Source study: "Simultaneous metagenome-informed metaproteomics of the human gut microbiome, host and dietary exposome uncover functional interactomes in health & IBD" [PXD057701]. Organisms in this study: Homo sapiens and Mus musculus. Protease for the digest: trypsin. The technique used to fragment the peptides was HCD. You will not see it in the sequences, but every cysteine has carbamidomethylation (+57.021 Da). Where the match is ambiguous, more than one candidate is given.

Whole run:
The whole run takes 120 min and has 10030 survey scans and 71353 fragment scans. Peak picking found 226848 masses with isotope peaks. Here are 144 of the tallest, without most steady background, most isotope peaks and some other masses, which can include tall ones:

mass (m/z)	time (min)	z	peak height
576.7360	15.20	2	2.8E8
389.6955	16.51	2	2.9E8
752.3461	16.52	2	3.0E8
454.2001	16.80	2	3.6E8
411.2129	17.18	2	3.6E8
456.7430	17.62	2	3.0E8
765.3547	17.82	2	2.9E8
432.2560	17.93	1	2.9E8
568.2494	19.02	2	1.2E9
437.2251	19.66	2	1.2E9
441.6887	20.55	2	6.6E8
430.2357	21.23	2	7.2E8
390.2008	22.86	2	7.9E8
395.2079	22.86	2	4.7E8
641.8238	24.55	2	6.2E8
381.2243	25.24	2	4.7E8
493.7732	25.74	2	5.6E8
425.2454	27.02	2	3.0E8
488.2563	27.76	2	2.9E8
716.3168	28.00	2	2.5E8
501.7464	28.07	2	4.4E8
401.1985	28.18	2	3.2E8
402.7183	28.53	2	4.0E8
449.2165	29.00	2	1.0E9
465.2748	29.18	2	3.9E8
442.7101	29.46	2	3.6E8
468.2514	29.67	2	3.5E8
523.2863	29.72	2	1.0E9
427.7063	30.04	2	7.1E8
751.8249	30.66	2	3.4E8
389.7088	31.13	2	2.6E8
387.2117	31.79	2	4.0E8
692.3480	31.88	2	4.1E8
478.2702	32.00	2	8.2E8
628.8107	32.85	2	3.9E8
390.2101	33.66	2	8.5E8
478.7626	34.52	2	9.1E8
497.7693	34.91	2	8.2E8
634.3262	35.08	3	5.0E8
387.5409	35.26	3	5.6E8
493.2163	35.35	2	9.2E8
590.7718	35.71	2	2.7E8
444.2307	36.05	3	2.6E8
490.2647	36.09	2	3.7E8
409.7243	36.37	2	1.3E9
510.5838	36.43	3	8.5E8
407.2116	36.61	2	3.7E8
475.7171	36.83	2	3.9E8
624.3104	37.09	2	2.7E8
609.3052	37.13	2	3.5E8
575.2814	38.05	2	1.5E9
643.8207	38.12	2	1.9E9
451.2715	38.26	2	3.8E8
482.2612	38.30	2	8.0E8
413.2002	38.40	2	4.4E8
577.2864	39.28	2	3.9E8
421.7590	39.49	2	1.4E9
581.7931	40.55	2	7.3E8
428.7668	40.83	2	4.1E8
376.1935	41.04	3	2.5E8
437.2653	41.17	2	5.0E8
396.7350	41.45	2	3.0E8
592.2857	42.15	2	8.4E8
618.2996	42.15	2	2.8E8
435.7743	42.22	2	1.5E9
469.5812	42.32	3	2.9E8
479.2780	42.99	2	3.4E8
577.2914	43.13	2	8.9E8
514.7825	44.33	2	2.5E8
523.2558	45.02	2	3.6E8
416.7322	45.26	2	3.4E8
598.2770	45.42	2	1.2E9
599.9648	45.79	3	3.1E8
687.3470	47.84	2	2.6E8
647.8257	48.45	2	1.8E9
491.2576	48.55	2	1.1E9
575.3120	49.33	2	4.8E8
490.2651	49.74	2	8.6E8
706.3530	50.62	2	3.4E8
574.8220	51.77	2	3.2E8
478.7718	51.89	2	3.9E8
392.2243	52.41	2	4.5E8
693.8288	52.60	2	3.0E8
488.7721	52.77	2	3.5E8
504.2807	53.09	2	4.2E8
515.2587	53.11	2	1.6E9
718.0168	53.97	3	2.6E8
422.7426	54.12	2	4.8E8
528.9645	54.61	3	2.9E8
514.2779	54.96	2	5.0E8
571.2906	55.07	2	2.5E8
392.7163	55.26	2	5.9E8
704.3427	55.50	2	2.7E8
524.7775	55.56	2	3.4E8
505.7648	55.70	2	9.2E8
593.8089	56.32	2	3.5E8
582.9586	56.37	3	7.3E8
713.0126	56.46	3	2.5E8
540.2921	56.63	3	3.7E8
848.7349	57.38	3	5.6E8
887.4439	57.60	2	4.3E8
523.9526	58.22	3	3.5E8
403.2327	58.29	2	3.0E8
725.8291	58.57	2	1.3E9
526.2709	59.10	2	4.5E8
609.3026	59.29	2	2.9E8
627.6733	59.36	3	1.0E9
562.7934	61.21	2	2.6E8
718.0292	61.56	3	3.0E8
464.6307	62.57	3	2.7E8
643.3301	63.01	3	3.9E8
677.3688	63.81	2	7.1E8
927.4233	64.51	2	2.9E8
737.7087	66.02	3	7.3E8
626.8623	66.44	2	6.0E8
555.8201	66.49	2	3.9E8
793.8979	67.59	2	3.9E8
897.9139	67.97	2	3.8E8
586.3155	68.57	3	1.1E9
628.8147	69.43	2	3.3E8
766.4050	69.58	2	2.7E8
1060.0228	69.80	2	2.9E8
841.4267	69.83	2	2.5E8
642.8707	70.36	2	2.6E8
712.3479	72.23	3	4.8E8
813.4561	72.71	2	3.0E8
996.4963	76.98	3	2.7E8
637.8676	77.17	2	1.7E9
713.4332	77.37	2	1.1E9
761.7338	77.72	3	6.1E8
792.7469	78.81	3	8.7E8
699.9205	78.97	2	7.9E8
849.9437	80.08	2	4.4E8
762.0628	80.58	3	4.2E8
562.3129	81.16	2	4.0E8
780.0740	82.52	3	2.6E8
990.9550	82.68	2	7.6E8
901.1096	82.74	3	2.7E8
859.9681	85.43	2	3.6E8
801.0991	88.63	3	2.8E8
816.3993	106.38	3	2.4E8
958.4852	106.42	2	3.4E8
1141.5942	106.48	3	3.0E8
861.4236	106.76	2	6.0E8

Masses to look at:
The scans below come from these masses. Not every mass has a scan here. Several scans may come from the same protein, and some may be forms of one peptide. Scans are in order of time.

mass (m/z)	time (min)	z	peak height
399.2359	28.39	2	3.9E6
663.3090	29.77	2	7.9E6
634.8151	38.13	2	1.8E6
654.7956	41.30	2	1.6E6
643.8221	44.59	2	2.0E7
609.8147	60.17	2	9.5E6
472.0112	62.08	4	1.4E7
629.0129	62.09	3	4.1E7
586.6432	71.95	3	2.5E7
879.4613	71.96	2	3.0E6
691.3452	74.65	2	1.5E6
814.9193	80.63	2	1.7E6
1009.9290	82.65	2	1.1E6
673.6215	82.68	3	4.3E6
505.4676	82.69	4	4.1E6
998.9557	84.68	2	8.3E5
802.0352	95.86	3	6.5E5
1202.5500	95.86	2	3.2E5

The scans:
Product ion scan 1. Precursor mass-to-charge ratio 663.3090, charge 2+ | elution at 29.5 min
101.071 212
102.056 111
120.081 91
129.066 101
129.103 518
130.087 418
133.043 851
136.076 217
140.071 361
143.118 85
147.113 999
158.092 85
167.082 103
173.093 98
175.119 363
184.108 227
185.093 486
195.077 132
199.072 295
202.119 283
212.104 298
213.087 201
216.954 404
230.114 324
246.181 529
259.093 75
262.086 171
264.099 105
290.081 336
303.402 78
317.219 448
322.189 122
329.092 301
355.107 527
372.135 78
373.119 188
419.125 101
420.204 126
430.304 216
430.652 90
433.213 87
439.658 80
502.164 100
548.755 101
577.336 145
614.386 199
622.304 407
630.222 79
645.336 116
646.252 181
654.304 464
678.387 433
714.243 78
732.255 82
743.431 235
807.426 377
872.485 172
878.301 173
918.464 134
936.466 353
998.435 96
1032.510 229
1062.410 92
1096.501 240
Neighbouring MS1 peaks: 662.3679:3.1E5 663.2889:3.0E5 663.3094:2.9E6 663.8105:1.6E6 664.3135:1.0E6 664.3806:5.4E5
Ion assignments:
147.11	y1
246.18	y2
317.22	y3
430.30	y4
577.34	y5
678.39	y6
807.43	y7
936.47	y8
1096.50	y9
548.76	y9 2+
230.11	b2
129.10	y1-H2O
130.09	y1-NH3
614.39	y6-CH4SO
743.43	y7-CH4SO
918.46	y8-H2O
1032.51	y9-CH4SO
212.10	b2-H2O
213.09	b2-NH3
372.14	b3-H2O
373.12	b3-NH3
502.16	b4-NH3
630.22	b5-H2O
732.26	b6-NH3
878.30	b7-H2O
101.07	a1
202.12	a2
654.30	p-H2O 2+
259.09	internal EE
262.09	internal TC
290.08	internal CE
419.13	internal CEE
433.21	internal TM(+15.99)LA
102.06	immonium E
133.04	immonium C(cam)
Putative IDs:
- QTCEETM(+15.99)LAVK | 0.99
From: Carboxypeptidase B (Cpb1, B2RS76, Mus musculus)

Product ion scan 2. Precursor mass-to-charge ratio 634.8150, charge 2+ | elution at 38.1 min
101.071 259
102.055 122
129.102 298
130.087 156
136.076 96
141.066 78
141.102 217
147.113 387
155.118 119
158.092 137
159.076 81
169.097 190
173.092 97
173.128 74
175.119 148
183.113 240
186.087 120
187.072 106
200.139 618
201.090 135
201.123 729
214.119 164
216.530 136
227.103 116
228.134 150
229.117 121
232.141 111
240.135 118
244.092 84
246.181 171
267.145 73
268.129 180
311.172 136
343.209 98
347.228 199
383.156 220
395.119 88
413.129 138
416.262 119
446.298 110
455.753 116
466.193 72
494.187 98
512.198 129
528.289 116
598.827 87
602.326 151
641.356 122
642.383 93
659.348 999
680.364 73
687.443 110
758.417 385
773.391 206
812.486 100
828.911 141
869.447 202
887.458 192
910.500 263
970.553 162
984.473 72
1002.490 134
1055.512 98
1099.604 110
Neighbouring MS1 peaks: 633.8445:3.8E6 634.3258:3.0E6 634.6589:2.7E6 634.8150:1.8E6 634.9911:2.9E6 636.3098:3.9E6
Ion assignments: no assignments
Putative IDs: unknown

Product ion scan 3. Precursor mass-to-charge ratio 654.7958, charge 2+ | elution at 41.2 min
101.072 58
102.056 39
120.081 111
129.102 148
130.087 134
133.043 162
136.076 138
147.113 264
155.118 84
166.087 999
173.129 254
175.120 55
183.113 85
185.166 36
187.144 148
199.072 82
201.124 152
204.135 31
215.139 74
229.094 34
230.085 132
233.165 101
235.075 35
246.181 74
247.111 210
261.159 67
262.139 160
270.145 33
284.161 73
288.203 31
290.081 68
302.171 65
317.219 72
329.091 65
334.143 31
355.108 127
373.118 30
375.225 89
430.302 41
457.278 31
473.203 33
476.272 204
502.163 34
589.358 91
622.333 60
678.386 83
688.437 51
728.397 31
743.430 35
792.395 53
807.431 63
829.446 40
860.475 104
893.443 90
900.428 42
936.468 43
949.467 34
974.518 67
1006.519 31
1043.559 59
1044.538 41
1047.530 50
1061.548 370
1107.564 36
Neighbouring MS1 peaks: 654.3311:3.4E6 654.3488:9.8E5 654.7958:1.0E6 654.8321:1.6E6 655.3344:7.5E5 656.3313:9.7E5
Against scan 1, the neutral mass is about 17.03 Da lighter. Recurring here: that scan's y1, y2, y3, y4, y6, y7 and y8.
Ion assignments:
147.11	y1
246.18	y2
317.22	y3
430.30	y4
678.39	y6
807.43	y7
936.47	y8
373.12	b3
502.16	b4
129.10	y1-H2O
130.09	y1-NH3
743.43	y7-CH4SO
355.11	b3-H2O
101.07	immonium Q
102.06	immonium E
133.04	immonium C(cam)
Putative IDs:
- (-17.03)-QTCEETM(+15.99)LAVK | 0.99
From: Carboxypeptidase B (Cpb1, B2RS76, Mus musculus)

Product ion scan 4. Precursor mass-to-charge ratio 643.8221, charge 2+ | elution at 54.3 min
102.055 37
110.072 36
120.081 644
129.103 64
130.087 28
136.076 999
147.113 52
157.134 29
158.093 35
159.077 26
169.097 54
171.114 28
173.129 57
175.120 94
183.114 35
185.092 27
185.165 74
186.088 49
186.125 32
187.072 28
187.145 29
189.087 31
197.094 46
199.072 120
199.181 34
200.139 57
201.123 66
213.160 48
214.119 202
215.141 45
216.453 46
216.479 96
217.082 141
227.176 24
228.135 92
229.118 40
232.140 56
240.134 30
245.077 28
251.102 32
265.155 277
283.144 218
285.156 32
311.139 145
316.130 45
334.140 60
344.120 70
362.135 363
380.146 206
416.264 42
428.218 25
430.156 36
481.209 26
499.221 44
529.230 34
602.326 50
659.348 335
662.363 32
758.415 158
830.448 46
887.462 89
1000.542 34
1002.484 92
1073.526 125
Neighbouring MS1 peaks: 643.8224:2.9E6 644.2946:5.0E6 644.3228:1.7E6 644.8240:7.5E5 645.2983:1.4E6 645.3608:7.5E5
Ion assignments:
175.12	y1
232.14	y2
416.26	y4
602.33	y6
659.35	y7
758.42	y8
887.46	y9
1002.48	y10
1073.53	y11
214.12	b2
285.16	b3
529.23	b5
158.09	y1-NH3
197.09	b2-NH3
186.13	a2
430.16	internal NADE
102.06	immonium E
Putative IDs:
- VNADEVGGEALGR | 0.99
From: Beta-globin (Hbb-bs, A8DUK4, Mus musculus)

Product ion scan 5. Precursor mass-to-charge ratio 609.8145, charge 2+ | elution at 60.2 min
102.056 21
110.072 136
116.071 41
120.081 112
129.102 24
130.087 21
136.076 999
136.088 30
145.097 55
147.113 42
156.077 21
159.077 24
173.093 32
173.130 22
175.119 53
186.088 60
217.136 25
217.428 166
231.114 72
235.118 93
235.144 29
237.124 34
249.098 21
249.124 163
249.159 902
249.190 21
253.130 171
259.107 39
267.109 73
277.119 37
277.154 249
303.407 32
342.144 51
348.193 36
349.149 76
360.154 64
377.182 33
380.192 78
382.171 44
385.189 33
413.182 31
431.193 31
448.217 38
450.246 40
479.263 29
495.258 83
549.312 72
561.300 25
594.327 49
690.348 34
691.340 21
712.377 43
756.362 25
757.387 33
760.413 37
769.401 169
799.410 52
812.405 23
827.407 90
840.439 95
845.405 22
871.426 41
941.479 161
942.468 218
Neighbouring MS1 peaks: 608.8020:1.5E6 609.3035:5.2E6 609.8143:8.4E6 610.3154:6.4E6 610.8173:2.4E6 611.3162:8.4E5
Ion assignments:
116.07	y1
253.13	y2
382.17	y3
495.26	y4
594.33	y5
757.39	y6
871.43	y7
942.47	y8
277.15	b2
348.19	b3
235.12	y2-H2O
249.16	a2
186.09	internal AN
249.10	internal EH-H2O
267.11	internal EH
349.15	internal ANY
377.18	internal NYV
380.19	internal LEH
448.22	internal ANYV
479.26	internal VLEH
102.06	immonium E
110.07	immonium H
136.08	immonium Y
Putative IDs:
- YIANYVLEHP | 0.99
From: Carboxypeptidase B (Cpb1, B2RS76, Mus musculus)

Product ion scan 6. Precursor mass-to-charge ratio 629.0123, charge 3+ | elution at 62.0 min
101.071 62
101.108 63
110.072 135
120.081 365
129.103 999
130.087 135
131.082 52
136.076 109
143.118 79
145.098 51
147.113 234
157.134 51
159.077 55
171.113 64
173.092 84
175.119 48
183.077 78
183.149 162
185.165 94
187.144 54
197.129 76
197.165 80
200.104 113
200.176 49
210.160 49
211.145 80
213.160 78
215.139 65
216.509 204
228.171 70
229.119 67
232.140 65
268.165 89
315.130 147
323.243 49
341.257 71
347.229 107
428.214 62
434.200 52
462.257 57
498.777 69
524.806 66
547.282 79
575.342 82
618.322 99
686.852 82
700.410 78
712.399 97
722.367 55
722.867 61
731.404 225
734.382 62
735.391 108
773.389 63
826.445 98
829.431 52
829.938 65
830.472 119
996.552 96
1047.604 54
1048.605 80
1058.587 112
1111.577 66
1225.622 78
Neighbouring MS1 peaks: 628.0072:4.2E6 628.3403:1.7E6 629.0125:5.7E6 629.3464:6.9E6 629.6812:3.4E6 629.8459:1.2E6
Ion assignments:
147.11	y1
347.23	y3
462.26	y4
575.34	y5
712.40	y6
826.45	y7
996.55	y9
498.78	y9 2+
1111.58	y10
1225.62	y11
686.85	y12 2+
722.37	y13 2+
829.43	y15 2+
228.17	b2
341.26	b3
129.10	y1-H2O
130.09	y1-NH3
547.28	y10-H2O 2+
210.16	b2-H2O
211.15	b2-NH3
323.24	b3-H2O
101.11	a1
200.18	a2
110.07	immonium H
120.08	immonium F
722.87	y13 2+ M+1
829.94	y15 2+ M+1
Putative IDs:
- KVITAFNDGLNHLDSLK | 0.99
From: Beta-globin (Hbb-bs, A8DUK4, Mus musculus)

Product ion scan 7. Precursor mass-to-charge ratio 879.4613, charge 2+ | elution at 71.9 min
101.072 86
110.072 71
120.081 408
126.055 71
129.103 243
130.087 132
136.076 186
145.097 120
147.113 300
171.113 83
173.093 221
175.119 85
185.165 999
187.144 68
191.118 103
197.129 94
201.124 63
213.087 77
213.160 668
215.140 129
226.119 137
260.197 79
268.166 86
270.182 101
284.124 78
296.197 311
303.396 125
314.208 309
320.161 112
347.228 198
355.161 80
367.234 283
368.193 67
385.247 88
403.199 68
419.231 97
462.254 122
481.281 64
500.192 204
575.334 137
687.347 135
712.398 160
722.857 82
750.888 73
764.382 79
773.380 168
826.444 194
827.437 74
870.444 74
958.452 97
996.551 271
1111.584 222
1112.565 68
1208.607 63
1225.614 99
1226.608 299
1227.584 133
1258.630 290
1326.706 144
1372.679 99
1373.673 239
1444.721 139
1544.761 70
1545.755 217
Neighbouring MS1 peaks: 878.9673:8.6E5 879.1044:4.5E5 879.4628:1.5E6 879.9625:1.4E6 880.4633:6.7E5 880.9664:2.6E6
Against scan 6, this peptide measures about 127.11 Da lighter. Shared peaks include scan 6's y1, y3, y4, y5, y6, y7, y9 and y10.
Ion assignments:
147.11	y1
260.20	y2
347.23	y3
462.25	y4
575.33	y5
712.40	y6
826.44	y7
996.55	y9
1111.58	y10
1226.61	y11
1373.67	y12
687.35	y12 2+
1444.72	y13
722.86	y13 2+
1545.76	y14
773.38	y14 2+
213.16	b2
314.21	b3
385.25	b4
129.10	y1-H2O
130.09	y1-NH3
1208.61	y11-H2O
764.38	y14-H2O 2+
296.20	b3-H2O
367.23	b4-H2O
185.17	a2
870.44	p-H2O 2+
145.10	internal TA-CO
171.11	internal GL
173.09	internal TA
187.14	internal IT-CO
197.13	internal IT-H2O
201.12	internal SL
215.14	internal IT
320.16	internal TAF
110.07	immonium H
120.08	immonium F
Putative IDs:
- VITAFN(+0.98)DGLNHLDSLK | 0.95
From: Beta-globin (Hbb-bs, A8DUK4, Mus musculus)

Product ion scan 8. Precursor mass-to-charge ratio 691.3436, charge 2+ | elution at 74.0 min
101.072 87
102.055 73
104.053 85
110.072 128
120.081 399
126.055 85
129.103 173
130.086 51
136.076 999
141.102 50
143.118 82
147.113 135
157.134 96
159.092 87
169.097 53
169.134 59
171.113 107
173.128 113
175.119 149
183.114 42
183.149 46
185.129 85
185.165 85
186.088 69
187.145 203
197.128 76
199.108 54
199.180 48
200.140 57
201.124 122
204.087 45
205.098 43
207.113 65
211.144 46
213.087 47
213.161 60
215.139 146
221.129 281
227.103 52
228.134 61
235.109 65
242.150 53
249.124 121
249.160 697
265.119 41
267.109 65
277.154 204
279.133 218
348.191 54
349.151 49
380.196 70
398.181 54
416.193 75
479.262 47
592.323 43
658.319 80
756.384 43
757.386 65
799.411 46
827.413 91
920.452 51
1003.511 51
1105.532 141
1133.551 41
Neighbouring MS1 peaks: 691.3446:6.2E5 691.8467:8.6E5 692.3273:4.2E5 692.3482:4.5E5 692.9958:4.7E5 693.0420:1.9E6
Relative to scan 5, the neutral mass is about 163.06 Da heavier. Shared peaks include that scan's b2 and b3. Shifted by that mass: that scan's y1 to 279.13 (y2 here), y2 to 416.19 (y3 here), y4 to 658.32 (y5 here), y5 to 757.39 (y6 here), y6 to 920.45 (y7 here).
Ion assignments:
279.13	y2
416.19	y3
658.32	y5
757.39	y6
920.45	y7
1105.53	y9
277.15	b2
348.19	b3
398.18	y3-H2O
249.16	a2
349.15	internal ANY
380.20	internal LEH
479.26	internal VLEH
102.06	immonium E
110.07	immonium H
136.08	immonium Y
Putative IDs:
- YIANYVLEHPY | 0.99
From: Carboxypeptidase B (Cpb1, B2RS76, Mus musculus)

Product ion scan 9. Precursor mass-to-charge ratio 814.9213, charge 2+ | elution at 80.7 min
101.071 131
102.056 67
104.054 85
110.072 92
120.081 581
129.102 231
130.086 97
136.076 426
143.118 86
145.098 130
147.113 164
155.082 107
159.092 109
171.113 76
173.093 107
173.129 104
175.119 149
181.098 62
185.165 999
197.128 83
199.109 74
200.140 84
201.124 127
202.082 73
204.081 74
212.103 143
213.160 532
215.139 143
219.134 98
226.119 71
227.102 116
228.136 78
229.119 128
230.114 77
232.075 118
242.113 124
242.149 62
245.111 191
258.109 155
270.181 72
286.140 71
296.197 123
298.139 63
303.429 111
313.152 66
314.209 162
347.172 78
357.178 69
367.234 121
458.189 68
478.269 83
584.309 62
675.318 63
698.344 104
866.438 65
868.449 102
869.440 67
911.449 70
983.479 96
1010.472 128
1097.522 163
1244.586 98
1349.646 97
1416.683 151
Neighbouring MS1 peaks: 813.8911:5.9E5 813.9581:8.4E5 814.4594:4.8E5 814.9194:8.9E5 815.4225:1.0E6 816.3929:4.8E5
Relative to scan 7, this peptide measures about 129.08 Da lighter. Recurring here: scan 7's b2 and b3. Moved by the same mass: that scan's y11 to 1097.52 (y10 here), y12 to 1244.59 (y11 here), y14 to 1416.68 (y13 here).
Ion assignments:
219.13	y2
584.31	y5
698.34	y6
868.45	y8
983.48	y9
1097.52	y10
1244.59	y11
1416.68	y13
213.16	b2
314.21	b3
201.12	y2-H2O
296.20	b3-H2O
367.23	b4-H2O
185.17	a2
143.12	internal GL-CO
145.10	internal TA-CO
155.08	internal TA-H2O
171.11	internal GL
173.09	internal TA
197.13	internal IT-H2O
200.14	internal LN-CO
215.14	internal IT
228.14	internal LN
229.12	internal LD
286.14	internal DGL
110.07	immonium H
120.08	immonium F
Putative IDs:
- VITAFNDGLNHLDSL | 0.99
From: Beta-globin (Hbb-bs, A8DUK4, Mus musculus)

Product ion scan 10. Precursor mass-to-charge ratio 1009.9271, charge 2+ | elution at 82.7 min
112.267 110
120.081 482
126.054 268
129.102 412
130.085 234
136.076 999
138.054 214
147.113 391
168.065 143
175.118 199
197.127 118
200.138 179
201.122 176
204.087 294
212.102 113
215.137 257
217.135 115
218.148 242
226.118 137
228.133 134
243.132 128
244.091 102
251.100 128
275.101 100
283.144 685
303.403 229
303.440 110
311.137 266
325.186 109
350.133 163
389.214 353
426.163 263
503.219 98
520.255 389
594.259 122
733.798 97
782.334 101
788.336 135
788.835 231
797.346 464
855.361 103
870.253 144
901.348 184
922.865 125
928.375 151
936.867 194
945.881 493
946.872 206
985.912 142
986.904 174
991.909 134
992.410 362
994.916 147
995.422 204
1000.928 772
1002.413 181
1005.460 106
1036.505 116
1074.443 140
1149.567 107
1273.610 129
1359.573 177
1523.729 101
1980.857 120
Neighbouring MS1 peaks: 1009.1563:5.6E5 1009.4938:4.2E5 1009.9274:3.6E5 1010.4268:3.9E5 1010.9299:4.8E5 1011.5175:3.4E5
Ion assignments:
147.11	y1
218.15	y2
389.21	y4
520.26	y5
1036.51	y11
1149.57	y12
1359.57	y14
797.35	y16 2+
928.38	y18 2+
311.14	b2
426.16	b3
870.25	b7
129.10	y1-H2O
130.09	y1-NH3
200.14	y2-H2O
201.12	y2-NH3
503.22	y5-NH3
788.34	y16-H2O 2+
788.84	y16-NH3 2+
283.14	a2
1000.93	p-H2O 2+
350.13	internal FDS
120.08	immonium F
136.08	immonium Y
Putative IDs:
- YFDSFGDLSSASAIMGNAK + a calcium ion in place of two protons (+37.947 Da) (site open) | 0.90
From: Beta-globin (Hbb-bs, A8DUK4, Mus musculus)

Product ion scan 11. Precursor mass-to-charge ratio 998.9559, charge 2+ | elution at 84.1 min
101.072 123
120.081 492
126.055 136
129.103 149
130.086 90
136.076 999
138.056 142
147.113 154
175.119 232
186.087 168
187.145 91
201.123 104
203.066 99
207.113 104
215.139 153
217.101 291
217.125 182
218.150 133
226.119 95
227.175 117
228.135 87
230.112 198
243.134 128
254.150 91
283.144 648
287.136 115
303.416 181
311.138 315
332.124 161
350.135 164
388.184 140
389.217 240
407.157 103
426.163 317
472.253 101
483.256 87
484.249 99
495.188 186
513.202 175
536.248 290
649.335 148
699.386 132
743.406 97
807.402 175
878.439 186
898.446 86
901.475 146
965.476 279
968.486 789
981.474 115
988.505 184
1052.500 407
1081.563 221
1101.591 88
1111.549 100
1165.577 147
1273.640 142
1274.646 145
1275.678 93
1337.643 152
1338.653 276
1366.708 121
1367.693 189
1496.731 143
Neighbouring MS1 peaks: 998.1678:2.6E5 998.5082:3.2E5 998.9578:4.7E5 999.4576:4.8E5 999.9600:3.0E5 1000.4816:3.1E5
Against scan 10, this peptide measures about 21.94 Da lighter. Shared peaks include scan 10's b2, b3, y1, y2 and y4. Shifted by that mass: scan 10's y14 to 1337.64.
Ion assignments:
147.11	y1
218.15	y2
389.22	y4
536.25	y5
649.34	y6
807.40	y8
878.44	y9
965.48	y10
1052.50	y11
1165.58	y12
1337.64	y14
311.14	b2
426.16	b3
513.20	b4
129.10	y1-H2O
130.09	y1-NH3
201.12	y2-NH3
472.25	y5-CH4SO
743.41	y8-CH4SO
901.48	y10-CH4SO
988.51	y11-CH4SO
1101.59	y12-CH4SO
1273.64	y14-CH4SO
495.19	b4-H2O
283.14	a2
186.09	internal NA
203.07	internal DS
230.11	internal ASA
332.12	internal FDS-H2O
350.14	internal FDS
407.16	internal DSFG
120.08	immonium F
136.08	immonium Y
1274.65	y14-CH4SO M+1
Putative IDs:
- YFDSFGDLSSASAIM(+15.99)GNAK | 0.99
From: Beta-globin (Hbb-bs, A8DUK4, Mus musculus)

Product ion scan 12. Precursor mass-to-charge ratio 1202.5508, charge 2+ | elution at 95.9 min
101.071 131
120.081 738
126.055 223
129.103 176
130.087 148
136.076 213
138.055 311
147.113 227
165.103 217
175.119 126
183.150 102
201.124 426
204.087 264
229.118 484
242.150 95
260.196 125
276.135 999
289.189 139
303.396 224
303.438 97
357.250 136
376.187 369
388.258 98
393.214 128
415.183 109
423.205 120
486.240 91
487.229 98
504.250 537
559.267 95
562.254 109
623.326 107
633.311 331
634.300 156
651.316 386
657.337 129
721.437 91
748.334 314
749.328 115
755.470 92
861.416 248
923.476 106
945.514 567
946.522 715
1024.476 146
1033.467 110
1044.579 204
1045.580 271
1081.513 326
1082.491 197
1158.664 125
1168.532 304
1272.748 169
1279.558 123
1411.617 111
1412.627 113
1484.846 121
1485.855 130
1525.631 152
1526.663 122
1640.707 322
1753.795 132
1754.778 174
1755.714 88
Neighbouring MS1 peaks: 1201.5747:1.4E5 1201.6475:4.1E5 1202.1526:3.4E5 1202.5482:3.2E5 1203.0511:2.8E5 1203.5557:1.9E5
Ion assignments:
147.11	y1
260.20	y2
633.31	y5
748.33	y6
861.42	y7
1024.48	y8
1081.51	y9
1168.53	y10
1411.62	y12
1640.71	y14
1753.80	y15
229.12	b2
376.19	b3
504.25	b4
651.32	b5
129.10	y1-H2O
130.09	y1-NH3
1279.56	y11-NH3
486.24	b4-H2O
634.30	b5-NH3
1525.63	b13-H2O
1526.66	b13-NH3
1754.78	b15-NH3
201.12	a2
276.14	internal FQ
423.21	internal FQF
101.07	immonium Q
120.08	immonium F
136.08	immonium Y
1412.63	y12 M+1
Putative IDs:
- DIFQFIDNDQSGYLDEDELK | 0.99
From: Oncomodulin (Ocm, P51879, Mus musculus)
Likely co-fragmented peptide: VFDGELQEGGVLIVPQNFAVAAK (2+), giving y3 289.19, y4 388.26, y9 945.51, y10 1044.58

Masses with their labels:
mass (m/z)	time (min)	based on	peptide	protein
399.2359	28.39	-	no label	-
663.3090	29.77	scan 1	QTCEETM(+15.99)LAVK	Cpb1
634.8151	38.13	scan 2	no label	-
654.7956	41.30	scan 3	(-17.03)-QTCEETM(+15.99)LAVK	Cpb1
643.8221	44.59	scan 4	VNADEVGGEALGR	Hbb-bs
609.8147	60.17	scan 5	YIANYVLEHP	Cpb1
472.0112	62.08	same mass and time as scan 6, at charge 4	KVITAFNDGLNHLDSLK	Hbb-bs
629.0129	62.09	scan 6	KVITAFNDGLNHLDSLK	Hbb-bs
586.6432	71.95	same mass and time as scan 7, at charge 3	VITAFN(+0.98)DGLNHLDSLK	Hbb-bs
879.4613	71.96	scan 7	VITAFN(+0.98)DGLNHLDSLK	Hbb-bs
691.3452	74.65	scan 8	YIANYVLEHPY	Cpb1
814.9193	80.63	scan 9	VITAFNDGLNHLDSL	Hbb-bs
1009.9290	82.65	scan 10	YFDSFGDLSSASAIMGNAK + a calcium ion in place of two protons (+37.947 Da) (site open)	Hbb-bs
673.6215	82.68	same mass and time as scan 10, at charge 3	YFDSFGDLSSASAIMGNAK and a calcium ion in place of two protons (+37.947 Da), position not fixed by the fragments	Hbb-bs
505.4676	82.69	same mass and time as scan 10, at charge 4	YFDSFGDLSSASAIMGNAK plus a calcium ion in place of two protons (+37.947 Da), site not determined	Hbb-bs
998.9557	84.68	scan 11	YFDSFGDLSSASAIM(+15.99)GNAK	Hbb-bs
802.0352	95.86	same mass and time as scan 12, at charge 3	DIFQFIDNDQSGYLDEDELK	Ocm
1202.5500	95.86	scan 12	DIFQFIDNDQSGYLDEDELK	Ocm

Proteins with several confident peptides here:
- Scans 1, 3, 5 and 8: 3 peptides of Carboxypeptidase B (Cpb1, B2RS76, Mus musculus). These scans cover residues 394-415 of its 415 residues.
- Scans 4, 6, 7, 9, 10 and 11: 5 peptides of Beta-globin (Hbb-bs, A8DUK4, Mus musculus). These scans cover residues 19-31, 42-60 and 67-83 of its 147 residues.